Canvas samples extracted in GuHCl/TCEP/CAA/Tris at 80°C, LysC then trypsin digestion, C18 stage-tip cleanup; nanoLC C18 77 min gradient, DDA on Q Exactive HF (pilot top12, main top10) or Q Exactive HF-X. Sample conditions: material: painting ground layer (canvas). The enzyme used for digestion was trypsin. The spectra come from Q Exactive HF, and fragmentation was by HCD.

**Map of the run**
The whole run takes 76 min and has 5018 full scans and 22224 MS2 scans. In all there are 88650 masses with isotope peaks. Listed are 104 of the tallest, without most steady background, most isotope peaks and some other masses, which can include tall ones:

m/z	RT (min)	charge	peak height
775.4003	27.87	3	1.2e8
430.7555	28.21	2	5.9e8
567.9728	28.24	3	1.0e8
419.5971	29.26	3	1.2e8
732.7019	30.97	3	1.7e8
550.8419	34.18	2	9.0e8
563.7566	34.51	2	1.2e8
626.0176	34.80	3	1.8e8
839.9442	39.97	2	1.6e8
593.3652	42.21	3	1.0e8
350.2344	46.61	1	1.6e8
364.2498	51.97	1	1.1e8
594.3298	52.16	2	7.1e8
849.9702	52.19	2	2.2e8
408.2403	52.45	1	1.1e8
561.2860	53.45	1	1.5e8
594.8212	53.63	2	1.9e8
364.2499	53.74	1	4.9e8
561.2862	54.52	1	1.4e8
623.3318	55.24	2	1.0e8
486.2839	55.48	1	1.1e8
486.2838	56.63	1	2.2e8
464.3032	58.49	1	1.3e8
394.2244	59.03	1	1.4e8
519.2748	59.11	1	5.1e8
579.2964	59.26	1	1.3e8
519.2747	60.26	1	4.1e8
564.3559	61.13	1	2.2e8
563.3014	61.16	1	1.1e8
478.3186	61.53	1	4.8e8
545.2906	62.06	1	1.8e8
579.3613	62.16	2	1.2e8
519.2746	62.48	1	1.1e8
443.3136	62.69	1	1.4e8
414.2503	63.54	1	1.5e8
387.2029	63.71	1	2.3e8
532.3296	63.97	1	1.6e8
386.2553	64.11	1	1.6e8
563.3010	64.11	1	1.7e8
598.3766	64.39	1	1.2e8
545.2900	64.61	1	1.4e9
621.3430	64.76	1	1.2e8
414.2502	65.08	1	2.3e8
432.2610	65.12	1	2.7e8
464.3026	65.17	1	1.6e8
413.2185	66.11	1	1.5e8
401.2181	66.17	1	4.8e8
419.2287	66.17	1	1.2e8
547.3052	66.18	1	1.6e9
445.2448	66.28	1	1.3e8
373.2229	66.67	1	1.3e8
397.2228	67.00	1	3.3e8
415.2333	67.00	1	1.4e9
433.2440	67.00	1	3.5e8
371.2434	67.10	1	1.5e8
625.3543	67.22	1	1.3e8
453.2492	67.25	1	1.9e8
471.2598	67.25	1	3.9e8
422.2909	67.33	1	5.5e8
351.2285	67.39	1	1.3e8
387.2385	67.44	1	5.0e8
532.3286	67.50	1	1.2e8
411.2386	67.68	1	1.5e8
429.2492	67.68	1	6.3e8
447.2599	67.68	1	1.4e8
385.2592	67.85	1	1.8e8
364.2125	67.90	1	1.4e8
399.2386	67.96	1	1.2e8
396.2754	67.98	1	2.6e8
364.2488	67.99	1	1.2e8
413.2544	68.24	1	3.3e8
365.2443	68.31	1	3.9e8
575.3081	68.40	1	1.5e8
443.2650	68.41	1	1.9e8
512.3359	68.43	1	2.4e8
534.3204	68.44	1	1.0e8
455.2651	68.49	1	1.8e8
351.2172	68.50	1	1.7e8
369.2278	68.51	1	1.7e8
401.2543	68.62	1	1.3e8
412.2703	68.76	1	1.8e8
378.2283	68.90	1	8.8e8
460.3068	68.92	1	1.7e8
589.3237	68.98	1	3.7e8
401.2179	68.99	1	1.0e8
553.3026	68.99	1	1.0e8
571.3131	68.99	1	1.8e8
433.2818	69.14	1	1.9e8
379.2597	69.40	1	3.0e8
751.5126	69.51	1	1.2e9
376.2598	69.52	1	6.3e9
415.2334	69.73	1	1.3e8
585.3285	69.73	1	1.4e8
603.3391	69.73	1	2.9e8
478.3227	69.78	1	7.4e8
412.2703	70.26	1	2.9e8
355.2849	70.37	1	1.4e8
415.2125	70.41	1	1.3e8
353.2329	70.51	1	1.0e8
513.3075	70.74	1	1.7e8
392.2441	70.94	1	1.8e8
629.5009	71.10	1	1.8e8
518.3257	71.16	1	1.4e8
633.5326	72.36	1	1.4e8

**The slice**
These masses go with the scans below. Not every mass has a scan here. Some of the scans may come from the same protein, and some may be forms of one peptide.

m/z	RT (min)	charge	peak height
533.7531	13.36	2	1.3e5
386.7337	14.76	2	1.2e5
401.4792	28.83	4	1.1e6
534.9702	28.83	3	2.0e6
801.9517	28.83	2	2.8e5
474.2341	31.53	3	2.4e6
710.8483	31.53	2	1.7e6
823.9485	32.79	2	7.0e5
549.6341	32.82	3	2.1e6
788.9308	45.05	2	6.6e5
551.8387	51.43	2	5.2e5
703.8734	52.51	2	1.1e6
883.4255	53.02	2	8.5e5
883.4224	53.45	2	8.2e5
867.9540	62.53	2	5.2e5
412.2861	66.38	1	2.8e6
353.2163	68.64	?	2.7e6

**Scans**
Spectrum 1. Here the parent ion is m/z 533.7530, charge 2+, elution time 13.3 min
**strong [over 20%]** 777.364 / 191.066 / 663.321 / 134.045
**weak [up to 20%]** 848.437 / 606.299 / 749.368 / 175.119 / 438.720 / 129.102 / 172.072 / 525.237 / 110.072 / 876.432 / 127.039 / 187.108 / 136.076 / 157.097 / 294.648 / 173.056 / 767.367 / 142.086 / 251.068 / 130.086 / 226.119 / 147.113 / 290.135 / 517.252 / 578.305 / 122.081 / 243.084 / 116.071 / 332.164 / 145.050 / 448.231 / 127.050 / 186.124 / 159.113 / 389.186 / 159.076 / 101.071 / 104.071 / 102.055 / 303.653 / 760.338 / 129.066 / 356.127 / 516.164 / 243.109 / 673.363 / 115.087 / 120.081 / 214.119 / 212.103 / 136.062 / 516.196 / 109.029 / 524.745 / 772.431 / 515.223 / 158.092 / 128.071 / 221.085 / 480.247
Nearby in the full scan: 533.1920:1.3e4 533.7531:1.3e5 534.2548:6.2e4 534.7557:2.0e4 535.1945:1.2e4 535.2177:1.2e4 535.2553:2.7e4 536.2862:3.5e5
Putative IDs:
#1 RYGASAGNVGD (0.99)
Protein: Enolase 1 (ENO1, P00924, Saccharomyces cerevisiae) (or a close relative)
Assignments: GA-CO internal 101.071; GA internal 129.066; VG-CO internal 129.102; y(1)+ 134.045; imm(Y) 136.076; VG internal 157.097; AS internal 159.076; GN internal 172.072; y(2)-H2O+ 173.056; NV-CO internal 186.124; y(2)+ 191.066; NV internal 214.119; AGN internal 243.109; y(3)+ 290.135; b(6)-H2O++ 294.648; b(6)++ 303.653; b(7)++ 332.164; b(8)++ 389.186; b(9)++ 438.720; b(4)+ 448.231; b(5)-H2O+ 517.252; precursor-H2O++ 524.745; precursor-NH3++ 525.237; a(6)+ 578.305; b(6)+ 606.299; b(7)+ 663.321; a(8)+ 749.368; b(8)-NH3+ 760.338; b(8)+ 777.364; a(9)+ 848.437; b(9)+ 876.432

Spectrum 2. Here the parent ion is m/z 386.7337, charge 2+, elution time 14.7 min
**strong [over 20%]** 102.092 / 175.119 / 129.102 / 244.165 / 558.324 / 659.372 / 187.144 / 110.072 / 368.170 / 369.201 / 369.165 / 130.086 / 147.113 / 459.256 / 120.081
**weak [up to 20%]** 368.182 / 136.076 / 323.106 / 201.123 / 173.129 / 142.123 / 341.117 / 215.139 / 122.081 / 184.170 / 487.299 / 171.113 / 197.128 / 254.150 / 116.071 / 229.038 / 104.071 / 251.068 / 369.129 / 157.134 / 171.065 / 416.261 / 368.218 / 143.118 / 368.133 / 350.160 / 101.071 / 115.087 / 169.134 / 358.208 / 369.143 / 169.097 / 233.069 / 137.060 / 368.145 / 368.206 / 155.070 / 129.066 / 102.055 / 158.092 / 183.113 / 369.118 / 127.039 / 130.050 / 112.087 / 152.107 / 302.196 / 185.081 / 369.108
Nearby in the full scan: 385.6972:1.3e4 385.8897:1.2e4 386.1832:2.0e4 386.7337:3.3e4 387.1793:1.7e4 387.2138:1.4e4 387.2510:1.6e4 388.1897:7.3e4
Putative IDs:
#1 LTVTNPK (0.99)
Protein: Enolase 1 (ENO1, P00924, Saccharomyces cerevisiae) (or a close relative)
Assignments: y(1)-H2O+ 129.102; y(1)-NH3+ 130.086; y(1)+ 147.113; a(2)+ 187.144; b(2)-H2O+ 197.128; b(2)+ 215.139; y(2)+ 244.165; y(3)+ 358.208; y(4)+ 459.256; y(5)+ 558.324; y(6)+ 659.372

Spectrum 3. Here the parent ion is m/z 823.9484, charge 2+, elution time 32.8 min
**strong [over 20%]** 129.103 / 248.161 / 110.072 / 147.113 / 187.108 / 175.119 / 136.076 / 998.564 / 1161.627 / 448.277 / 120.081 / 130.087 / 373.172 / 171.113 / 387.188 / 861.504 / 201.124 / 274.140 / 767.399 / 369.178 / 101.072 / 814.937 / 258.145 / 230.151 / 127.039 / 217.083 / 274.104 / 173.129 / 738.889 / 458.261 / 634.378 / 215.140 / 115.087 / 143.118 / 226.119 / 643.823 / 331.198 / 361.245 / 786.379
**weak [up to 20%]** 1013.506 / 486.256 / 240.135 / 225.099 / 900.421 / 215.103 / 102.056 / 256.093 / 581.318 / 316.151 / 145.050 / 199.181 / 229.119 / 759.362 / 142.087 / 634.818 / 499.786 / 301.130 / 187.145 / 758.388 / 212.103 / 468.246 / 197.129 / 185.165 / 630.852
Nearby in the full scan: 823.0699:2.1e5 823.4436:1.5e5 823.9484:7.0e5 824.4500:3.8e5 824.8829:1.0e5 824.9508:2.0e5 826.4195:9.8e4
Putative IDs:
#1 IGSEVYHNLK[Carboxymethyl]SLTK (0.75)
Protein: Enolase 1 (ENO1, P00924, Saccharomyces cerevisiae) (or a close relative), if the peptide is right
Assignments: imm(E) 102.056; imm(H) 110.072; y(1)-H2O+ 129.103; y(1)-NH3+ 130.087; imm(Y) 136.076; a(2)+ 143.118; y(1)+ 147.113; b(2)+ 171.113; SL-CO internal 173.129; LT-CO internal 187.145; LT-H2O internal 197.129; SL internal 201.124; LT internal 215.140; SE internal 217.083; EV internal 229.119; a(3)+ 230.151; b(3)-H2O+ 240.135; y(2)+ 248.161; GSE-H2O internal 256.093; b(3)+ 258.145; GSE internal 274.104; K[Carboxymethyl]S internal 274.140; YH internal 301.130; SEV internal 316.151; y(3)+ 361.245; b(4)-H2O+ 369.178; GSEV internal 373.172; b(4)+ 387.188; y(4)+ 448.277; a(5)+ 458.261; b(5)-H2O+ 468.246; b(5)+ 486.256; y(8)++ 499.786; y(9)++ 581.318; y(10)++ 630.852; y(5)+ 634.378; b(11)-H2O++ 634.818; b(11)++ 643.823; y(12)++ 738.889; y(13)-H2O++ 758.388; y(13)++ 767.399; b(7)+ 786.379; precursor-H2O++ 814.937; y(7)+ 861.504; b(8)+ 900.421; y(8)+ 998.564; b(9)+ 1013.506; y(9)+ 1161.627

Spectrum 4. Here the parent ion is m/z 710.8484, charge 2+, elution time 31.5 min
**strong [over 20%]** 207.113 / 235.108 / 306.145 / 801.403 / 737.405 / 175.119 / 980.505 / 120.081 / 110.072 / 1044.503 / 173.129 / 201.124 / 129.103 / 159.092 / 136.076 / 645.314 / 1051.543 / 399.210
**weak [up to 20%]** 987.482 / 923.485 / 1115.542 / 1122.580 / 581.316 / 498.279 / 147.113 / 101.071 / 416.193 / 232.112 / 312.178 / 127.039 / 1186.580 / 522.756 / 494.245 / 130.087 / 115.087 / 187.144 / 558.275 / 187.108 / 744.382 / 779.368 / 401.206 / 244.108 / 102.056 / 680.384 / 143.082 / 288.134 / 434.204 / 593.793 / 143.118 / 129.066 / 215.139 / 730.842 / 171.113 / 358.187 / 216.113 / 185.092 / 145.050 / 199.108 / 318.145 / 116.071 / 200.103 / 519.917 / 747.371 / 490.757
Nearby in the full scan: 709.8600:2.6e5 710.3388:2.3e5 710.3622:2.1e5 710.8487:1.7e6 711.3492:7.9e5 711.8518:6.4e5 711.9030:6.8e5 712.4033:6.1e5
Putative IDs:
#1 SFAAGWGVM[Oxidation]VSHR (0.99)
Protein: Enolase 1 (ENO1, P00924, Saccharomyces cerevisiae)
Assignments: AG-CO internal 101.071; imm(H) 110.072; AA-CO internal 115.087; imm(F) 120.081; AG internal 129.066; AA internal 143.082; imm(W) 159.092; y(1)+ 175.119; VS internal 187.108; AAG internal 200.103; a(2)+ 207.113; GW-CO internal 216.113; b(2)+ 235.108; GW internal 244.108; b(3)-H2O+ 288.134; b(3)+ 306.145; y(2)+ 312.178; y(3)+ 399.210; y(7)++ 401.206; b(5)-H2O+ 416.193; b(5)+ 434.204; y(9)-CH4SO++ 490.757; y(8)++ 494.245; y(4)+ 498.279; y(9)++ 522.756; y(10)++ 558.275; y(5)-CH4SO+ 581.316; y(11)++ 593.793; y(5)+ 645.314; y(6)-CH4SO+ 680.384; y(7)-CH4SO+ 737.405; y(6)+ 744.382; y(7)+ 801.403; y(8)-CH4SO+ 923.485; y(9)-CH4SO+ 980.505; y(8)+ 987.482; y(9)+ 1044.503; y(10)-CH4SO+ 1051.543; y(10)+ 1115.542; y(11)-CH4SO+ 1122.580; y(11)+ 1186.580

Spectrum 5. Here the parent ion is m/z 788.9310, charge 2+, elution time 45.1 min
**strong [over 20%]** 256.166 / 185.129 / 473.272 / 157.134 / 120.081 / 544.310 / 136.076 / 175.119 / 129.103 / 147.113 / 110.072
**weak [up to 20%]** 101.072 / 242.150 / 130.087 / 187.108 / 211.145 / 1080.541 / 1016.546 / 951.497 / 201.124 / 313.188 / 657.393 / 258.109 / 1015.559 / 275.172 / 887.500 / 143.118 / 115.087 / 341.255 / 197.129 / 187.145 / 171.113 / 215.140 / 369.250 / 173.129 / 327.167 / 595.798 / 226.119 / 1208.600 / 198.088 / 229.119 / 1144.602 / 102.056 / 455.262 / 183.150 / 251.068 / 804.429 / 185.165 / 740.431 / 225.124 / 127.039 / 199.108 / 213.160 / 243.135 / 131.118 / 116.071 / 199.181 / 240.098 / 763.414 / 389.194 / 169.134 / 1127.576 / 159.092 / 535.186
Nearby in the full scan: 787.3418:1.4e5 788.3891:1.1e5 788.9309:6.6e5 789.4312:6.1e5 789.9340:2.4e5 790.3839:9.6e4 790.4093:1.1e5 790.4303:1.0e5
Putative IDs:
#1 ALALQEFM[Oxidation]IAPTGAK (0.99)
Protein: Enolase 1 (ENO1, P00924, Saccharomyces cerevisiae) (or a close relative)
Assignments: imm(Q) 101.072; imm(E) 102.056; imm(F) 120.081; y(1)-H2O+ 129.103; y(1)-NH3+ 130.087; y(1)+ 147.113; a(2)+ 157.134; PT-CO internal 171.113; b(2)+ 185.129; PT internal 199.108; y(2)-NH3+ 201.124; QE-H2O internal 240.098; LQ internal 242.150; b(3)+ 256.166; QE internal 258.109; y(3)+ 275.172; ALQ internal 313.188; APTG internal 327.167; a(4)+ 341.255; b(4)+ 369.250; y(5)-H2O+ 455.262; y(5)+ 473.272; y(6)+ 544.310; y(11)-H2O++ 595.798; y(7)+ 657.393; y(8)-CH4SO+ 740.431; y(8)+ 804.429; y(9)-CH4SO+ 887.500; y(9)+ 951.497; y(10)-CH4SO+ 1016.546; y(10)+ 1080.541; y(11)-CH4SO+ 1144.602; y(11)+ 1208.600

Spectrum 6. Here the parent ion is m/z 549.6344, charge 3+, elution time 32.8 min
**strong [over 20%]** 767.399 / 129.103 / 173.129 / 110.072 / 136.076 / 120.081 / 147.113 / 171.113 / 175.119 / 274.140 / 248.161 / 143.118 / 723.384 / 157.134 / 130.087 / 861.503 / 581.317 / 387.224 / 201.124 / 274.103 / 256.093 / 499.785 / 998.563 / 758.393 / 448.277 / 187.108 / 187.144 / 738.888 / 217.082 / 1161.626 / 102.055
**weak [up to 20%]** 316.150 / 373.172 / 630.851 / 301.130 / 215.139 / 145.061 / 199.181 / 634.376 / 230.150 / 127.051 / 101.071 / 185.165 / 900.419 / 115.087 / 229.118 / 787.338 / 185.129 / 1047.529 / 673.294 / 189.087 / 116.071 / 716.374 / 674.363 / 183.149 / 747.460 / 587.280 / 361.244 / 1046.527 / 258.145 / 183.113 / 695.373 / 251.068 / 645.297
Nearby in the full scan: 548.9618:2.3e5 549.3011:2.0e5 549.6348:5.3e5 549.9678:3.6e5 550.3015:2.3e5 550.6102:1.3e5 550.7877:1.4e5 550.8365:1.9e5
Putative IDs:
#1 IGSEVYHNLK[Carboxymethyl]SLTK (0.75)
Protein: Enolase 1 (ENO1, P00924, Saccharomyces cerevisiae) (or a close relative), if the peptide is right
Assignments: imm(E) 102.055; imm(H) 110.072; y(2)-NH3++ 116.071; GS-H2O internal 127.051; y(1)-H2O+ 129.103; y(1)-NH3+ 130.087; imm(Y) 136.076; a(2)+ 143.118; GS internal 145.061; y(1)+ 147.113; b(2)+ 171.113; SL-CO internal 173.129; SL-H2O internal 183.113; LT-CO internal 187.144; SE-CO internal 189.087; SL internal 201.124; LT internal 215.139; SE internal 217.082; EV internal 229.118; a(3)+ 230.150; y(2)+ 248.161; GSE-H2O internal 256.093; b(3)+ 258.145; GSE internal 274.103; K[Carboxymethyl]S internal 274.140; YH internal 301.130; SEV internal 316.150; y(3)+ 361.244; GSEV internal 373.172; LK[Carboxymethyl]S internal 387.224; y(4)+ 448.277; y(8)++ 499.785; y(9)++ 581.317; y(10)++ 630.851; y(5)+ 634.376; y(11)++ 695.373; y(12)++ 738.888; y(6)+ 747.460; y(13)-H2O++ 758.393; y(13)++ 767.399; y(7)+ 861.503; b(8)+ 900.419; y(8)+ 998.563; y(9)+ 1161.626

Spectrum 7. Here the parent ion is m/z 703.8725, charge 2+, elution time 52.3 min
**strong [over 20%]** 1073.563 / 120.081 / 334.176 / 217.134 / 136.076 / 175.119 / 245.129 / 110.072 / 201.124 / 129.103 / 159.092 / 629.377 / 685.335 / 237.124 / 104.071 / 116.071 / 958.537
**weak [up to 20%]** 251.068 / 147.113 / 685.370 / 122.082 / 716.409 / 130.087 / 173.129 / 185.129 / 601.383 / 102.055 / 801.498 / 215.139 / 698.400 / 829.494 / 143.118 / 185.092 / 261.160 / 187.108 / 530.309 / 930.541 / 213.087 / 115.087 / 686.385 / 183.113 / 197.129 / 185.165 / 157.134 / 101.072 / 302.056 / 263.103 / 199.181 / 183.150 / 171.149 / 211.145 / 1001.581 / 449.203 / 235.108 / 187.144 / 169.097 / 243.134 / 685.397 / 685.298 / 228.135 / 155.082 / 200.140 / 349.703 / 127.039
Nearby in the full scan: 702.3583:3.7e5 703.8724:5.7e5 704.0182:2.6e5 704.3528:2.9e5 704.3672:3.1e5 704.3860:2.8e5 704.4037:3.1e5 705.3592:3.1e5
Putative IDs:
#1 RYPIVSIEDPFA (0.99)
Protein: Enolase 1 (ENO1, P00924, Saccharomyces cerevisiae) (or a close relative)
Assignments: imm(E) 102.055; imm(F) 120.081; imm(Y) 136.076; y(2)+ 237.124; y(3)+ 334.176; b(6)-H2O++ 349.703; y(4)+ 449.203; b(4)+ 530.309; a(5)+ 601.383; b(5)+ 629.377; b(6)-H2O+ 698.400; b(6)+ 716.409; a(7)+ 801.498; b(7)+ 829.494; a(8)+ 930.541; b(8)+ 958.537; b(9)+ 1073.563

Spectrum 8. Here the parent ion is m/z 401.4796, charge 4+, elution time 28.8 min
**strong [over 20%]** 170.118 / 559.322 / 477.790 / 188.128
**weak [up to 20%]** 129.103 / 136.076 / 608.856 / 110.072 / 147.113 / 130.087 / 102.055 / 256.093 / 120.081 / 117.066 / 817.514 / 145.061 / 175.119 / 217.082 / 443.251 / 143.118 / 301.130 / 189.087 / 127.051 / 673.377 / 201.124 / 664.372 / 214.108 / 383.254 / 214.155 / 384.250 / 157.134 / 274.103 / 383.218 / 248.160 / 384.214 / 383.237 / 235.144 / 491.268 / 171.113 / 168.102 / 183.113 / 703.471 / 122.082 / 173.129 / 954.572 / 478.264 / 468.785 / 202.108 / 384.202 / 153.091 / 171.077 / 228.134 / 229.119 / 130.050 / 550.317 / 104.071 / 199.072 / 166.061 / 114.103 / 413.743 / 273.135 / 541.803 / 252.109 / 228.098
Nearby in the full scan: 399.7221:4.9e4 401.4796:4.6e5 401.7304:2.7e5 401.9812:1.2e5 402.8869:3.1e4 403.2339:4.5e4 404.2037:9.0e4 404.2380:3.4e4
Putative IDs:
#1 IGSEVYHNLK[Methyl]SLTK (0.85)
Protein: Enolase 1 (ENO1, P00924, Saccharomyces cerevisiae) (or a close relative)
Assignments: imm(E) 102.055; imm(H) 110.072; y(1)-H2O+ 129.103; y(1)-NH3+ 130.087; imm(Y) 136.076; a(2)+ 143.118; y(1)+ 147.113; b(2)+ 171.113; y(2)+ 248.160; GSE-H2O internal 256.093; GSE internal 274.103; y(8)-H2O++ 468.785; y(8)++ 477.790; y(12)+++ 478.264; y(9)-H2O++ 550.317; y(9)++ 559.322; y(10)++ 608.856; y(11)-H2O++ 664.372; y(11)++ 673.377; y(6)+ 703.471; y(7)+ 817.514; y(8)+ 954.572

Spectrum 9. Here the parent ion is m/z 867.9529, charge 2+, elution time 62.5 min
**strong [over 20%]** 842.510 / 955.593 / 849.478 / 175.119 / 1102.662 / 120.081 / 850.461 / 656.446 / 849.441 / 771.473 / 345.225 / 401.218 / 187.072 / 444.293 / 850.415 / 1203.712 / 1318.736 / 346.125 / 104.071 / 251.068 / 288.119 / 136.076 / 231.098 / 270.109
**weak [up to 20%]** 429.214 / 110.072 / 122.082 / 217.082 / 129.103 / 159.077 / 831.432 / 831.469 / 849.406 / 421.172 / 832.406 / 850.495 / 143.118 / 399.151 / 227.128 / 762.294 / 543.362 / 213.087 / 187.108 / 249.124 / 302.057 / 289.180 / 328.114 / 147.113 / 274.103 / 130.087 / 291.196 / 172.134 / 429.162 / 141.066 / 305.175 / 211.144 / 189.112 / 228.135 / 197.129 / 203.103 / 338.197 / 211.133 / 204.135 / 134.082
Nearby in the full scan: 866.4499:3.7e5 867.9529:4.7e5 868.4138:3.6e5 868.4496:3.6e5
Putative IDs:
#1 GETEDTFIADLVVGLR (0.99)
Protein: Enolase 1 (ENO1, P00924, Saccharomyces cerevisiae) (or a close relative)
Assignments: imm(F) 120.081; a(2)+ 159.077; y(1)+ 175.119; b(2)+ 187.072; ET-CO internal 203.103; ET-H2O internal 213.087; DT internal 217.082; ET internal 231.098; TF internal 249.124; b(3)-H2O+ 270.109; b(3)+ 288.119; TED-H2O internal 328.114; y(3)+ 345.225; TED internal 346.125; b(4)-H2O+ 399.151; y(4)+ 444.293; y(5)+ 543.362; y(6)+ 656.446; b(7)-H2O+ 762.294; y(7)+ 771.473; y(8)+ 842.510; y(9)+ 955.593; y(10)+ 1102.662; y(11)+ 1203.712; y(12)+ 1318.736

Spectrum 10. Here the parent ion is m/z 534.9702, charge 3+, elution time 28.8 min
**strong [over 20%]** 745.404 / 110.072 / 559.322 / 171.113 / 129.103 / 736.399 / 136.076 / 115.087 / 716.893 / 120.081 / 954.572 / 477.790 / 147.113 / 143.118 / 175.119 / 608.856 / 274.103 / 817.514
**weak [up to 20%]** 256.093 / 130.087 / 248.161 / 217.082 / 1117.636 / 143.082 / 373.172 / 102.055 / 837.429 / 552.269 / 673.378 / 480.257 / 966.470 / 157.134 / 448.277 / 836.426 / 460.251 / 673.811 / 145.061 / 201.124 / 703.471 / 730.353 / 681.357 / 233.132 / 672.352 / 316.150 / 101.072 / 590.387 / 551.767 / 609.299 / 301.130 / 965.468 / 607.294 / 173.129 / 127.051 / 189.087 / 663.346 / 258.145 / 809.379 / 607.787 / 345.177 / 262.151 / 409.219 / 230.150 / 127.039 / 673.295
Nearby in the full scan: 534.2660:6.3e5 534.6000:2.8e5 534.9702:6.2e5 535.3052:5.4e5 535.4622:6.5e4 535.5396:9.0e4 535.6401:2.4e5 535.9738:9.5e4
The same neutral mass as scan 8, at another charge and at about the same time. Shared peaks include that scan's y(2)+, y(6)+, y(7)+, y(8)+, y(8)++, y(9)++, y(10)++ and y(11)++.
Putative IDs:
#1 IGSEVYHNLK[Methyl]SLTK (0.90)
Protein: Enolase 1 (ENO1, P00924, Saccharomyces cerevisiae) (or a close relative)
Assignments: imm(E) 102.055; imm(H) 110.072; GS-H2O internal 127.051; y(1)-H2O+ 129.103; y(1)-NH3+ 130.087; imm(Y) 136.076; a(2)+ 143.118; GS internal 145.061; y(1)+ 147.113; b(2)+ 171.113; SL-CO internal 173.129; SE-CO internal 189.087; SL internal 201.124; SE internal 217.082; a(3)+ 230.150; y(2)+ 248.161; GSE-H2O internal 256.093; b(3)+ 258.145; GSE internal 274.103; YH internal 301.130; SEV internal 316.150; GSEV internal 373.172; y(4)+ 448.277; y(8)++ 477.790; y(9)++ 559.322; y(5)+ 590.387; y(10)++ 608.856; y(11)++ 673.378; y(6)+ 703.471; y(12)++ 716.893; y(13)-H2O++ 736.399; y(13)++ 745.404; y(7)+ 817.514; y(8)+ 954.572; y(9)+ 1117.636

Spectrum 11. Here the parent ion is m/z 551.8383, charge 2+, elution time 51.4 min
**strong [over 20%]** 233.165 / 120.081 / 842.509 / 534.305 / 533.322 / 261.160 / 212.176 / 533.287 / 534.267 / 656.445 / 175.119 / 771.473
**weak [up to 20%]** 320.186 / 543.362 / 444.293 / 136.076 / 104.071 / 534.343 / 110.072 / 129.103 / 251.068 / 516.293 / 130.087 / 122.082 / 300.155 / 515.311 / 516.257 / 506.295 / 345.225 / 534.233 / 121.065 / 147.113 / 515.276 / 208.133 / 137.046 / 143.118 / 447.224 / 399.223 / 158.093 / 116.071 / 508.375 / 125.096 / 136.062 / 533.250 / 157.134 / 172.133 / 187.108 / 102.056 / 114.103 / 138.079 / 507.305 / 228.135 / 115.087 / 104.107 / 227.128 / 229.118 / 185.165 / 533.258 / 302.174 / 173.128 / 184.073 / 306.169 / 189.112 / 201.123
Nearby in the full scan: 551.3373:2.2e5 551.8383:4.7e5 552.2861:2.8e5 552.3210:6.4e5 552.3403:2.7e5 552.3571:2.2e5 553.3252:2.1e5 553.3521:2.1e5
Against scan 9, this peptide measures about 632.23 Da lighter. Recurring here: that scan's y(1)+, y(3)+, y(4)+, y(5)+, y(6)+, y(7)+ and y(8)+.
Putative IDs:
#1 FIADLVVGLR (0.99)
Protein: Enolase 1 (ENO1, P00924, Saccharomyces cerevisiae) (or a close relative)
Assignments: imm(F) 120.081; y(1)-NH3+ 158.093; y(1)+ 175.119; DL-CO internal 201.123; DL internal 229.118; a(2)+ 233.165; b(2)+ 261.160; IAD internal 300.155; y(3)+ 345.225; ADLV internal 399.223; y(4)+ 444.293; b(4)+ 447.224; y(5)+ 543.362; y(6)+ 656.445; y(7)+ 771.473; y(8)+ 842.509

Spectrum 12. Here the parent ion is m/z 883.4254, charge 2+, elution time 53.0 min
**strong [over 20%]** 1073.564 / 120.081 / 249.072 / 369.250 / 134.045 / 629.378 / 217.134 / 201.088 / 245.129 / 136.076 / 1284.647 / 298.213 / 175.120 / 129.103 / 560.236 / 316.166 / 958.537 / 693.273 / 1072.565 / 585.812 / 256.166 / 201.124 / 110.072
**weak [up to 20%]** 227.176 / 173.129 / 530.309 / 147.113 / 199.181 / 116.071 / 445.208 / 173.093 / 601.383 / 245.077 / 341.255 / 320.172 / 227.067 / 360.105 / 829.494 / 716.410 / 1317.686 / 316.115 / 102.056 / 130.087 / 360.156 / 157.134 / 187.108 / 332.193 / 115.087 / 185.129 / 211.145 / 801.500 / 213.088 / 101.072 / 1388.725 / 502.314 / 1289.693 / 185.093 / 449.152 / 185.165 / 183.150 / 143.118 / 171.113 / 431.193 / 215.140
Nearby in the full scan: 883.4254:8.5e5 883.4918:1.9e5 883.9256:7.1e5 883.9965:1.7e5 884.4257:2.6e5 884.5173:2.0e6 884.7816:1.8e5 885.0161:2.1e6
Against scan 7, the neutral mass is about 359.11 Da heavier. Recurring here: scan 7's b(4)+, b(5)+, b(6)+, b(7)+, b(8)+ and b(9)+. Shifted by that mass: scan 7's y(3)+ to 693.273 (y(6)+ here).
Putative IDs:
#1 RYPIVSIEDPFAEDD (0.99)
Protein: Enolase 1 (ENO1, P00924, Saccharomyces cerevisiae) (or a close relative)
Assignments: imm(E) 102.056; imm(F) 120.081; y(1)+ 134.045; imm(Y) 136.076; y(2)+ 249.072; AED internal 316.115; PFA internal 316.166; b(2)+ 320.172; y(3)-H2O+ 360.105; DPF internal 360.156; DPFA internal 431.193; PFAE internal 445.208; y(4)+ 449.152; a(4)+ 502.314; b(4)+ 530.309; PFAED internal 560.236; b(10)++ 585.812; a(5)+ 601.383; b(5)+ 629.378; y(6)+ 693.273; b(6)+ 716.410; a(7)+ 801.500; b(7)+ 829.494; b(8)+ 958.537; b(9)+ 1073.564; a(11)+ 1289.693; b(11)+ 1317.686; b(12)+ 1388.725

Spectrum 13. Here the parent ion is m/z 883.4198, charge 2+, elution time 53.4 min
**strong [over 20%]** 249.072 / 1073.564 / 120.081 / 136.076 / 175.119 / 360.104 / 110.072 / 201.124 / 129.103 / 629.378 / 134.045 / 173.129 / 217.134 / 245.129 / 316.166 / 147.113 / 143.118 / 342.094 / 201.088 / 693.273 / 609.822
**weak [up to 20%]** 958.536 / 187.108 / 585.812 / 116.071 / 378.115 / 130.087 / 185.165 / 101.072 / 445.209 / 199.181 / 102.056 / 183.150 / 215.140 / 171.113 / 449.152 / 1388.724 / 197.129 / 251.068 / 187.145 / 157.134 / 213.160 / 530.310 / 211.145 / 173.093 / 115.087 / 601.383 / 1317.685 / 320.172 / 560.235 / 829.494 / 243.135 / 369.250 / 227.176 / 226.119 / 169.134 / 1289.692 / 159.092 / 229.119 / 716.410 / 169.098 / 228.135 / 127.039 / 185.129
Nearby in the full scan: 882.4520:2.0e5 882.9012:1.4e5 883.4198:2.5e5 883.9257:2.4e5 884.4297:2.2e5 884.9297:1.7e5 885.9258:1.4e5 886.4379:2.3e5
Same precursor as scan 12 and at about the same time. Shared peaks include that scan's b(9)+, b(10)++, b(11)+, b(12)+, y(1)+, y(2)+, y(4)+ and y(6)+.
Putative IDs:
#1 RYPIVSIEDPFAEDD (0.99)
Protein: Enolase 1 (ENO1, P00924, Saccharomyces cerevisiae) (or a close relative)
Assignments: imm(E) 102.056; imm(F) 120.081; y(1)+ 134.045; imm(Y) 136.076; VS-H2O internal 169.098; AE-CO internal 173.093; SI-CO internal 173.129; PI-CO internal 183.150; IV-CO internal 185.165; VS internal 187.108; AE internal 201.088; SI internal 201.124; PI internal 211.145; IV internal 213.160; IE-CO internal 215.140; PF-CO internal 217.134; IE internal 243.135; PF internal 245.129; y(2)+ 249.072; PFA internal 316.166; b(2)+ 320.172; y(3)-H2O+ 360.104; y(3)+ 378.115; PFAE internal 445.209; y(4)+ 449.152; b(4)+ 530.310; PFAED internal 560.235; b(10)++ 585.812; a(5)+ 601.383; b(5)+ 629.378; y(6)+ 693.273; b(6)+ 716.410; b(7)+ 829.494; b(8)+ 958.536; b(9)+ 1073.564; a(11)+ 1289.692; b(11)+ 1317.685; b(12)+ 1388.724

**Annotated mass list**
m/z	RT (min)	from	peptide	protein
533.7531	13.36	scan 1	RYGASAGNVGD	ENO1 (or a close relative)
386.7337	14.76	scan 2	LTVTNPK	ENO1 (or a close relative)
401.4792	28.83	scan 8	IGSEVYHNLK[Methyl]SLTK	ENO1 (or a close relative)
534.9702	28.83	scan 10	IGSEVYHNLK[Methyl]SLTK	ENO1 (or a close relative)
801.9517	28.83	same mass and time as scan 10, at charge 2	IGSEVYHNLK[Methyl]SLTK	ENO1 (or a close relative)
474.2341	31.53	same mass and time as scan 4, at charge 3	SFAAGWGVM[Oxidation]VSHR	ENO1
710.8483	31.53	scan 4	SFAAGWGVM[Oxidation]VSHR	ENO1
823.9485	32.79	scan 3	IGSEVYHNLK[Carboxymethyl]SLTK (uncertain)	ENO1 (or a close relative), if the peptide is right
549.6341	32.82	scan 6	IGSEVYHNLK[Carboxymethyl]SLTK (uncertain)	ENO1 (or a close relative), if the peptide is right
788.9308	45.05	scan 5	ALALQEFM[Oxidation]IAPTGAK	ENO1 (or a close relative)
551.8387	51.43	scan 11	FIADLVVGLR	ENO1 (or a close relative)
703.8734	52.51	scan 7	RYPIVSIEDPFA	ENO1 (or a close relative)
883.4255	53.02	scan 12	RYPIVSIEDPFAEDD	ENO1 (or a close relative)
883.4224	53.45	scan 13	RYPIVSIEDPFAEDD	ENO1 (or a close relative)
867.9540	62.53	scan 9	GETEDTFIADLVVGLR	ENO1 (or a close relative)
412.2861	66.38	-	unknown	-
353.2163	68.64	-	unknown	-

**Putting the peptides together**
- Scans 1, 2, 4, 5, 7, 8, 9, 10, 11, 12 and 13: 9 peptides of Enolase 1 (ENO1, P00924, Saccharomyces cerevisiae). These scans cover residues 164-178, 186-199, 201-211, 289-303, 323-329, 363-375 and 377-392 of its 437 residues. 8 of the peptides could also come from a close relative. Scans 3 and 6 may belong here too.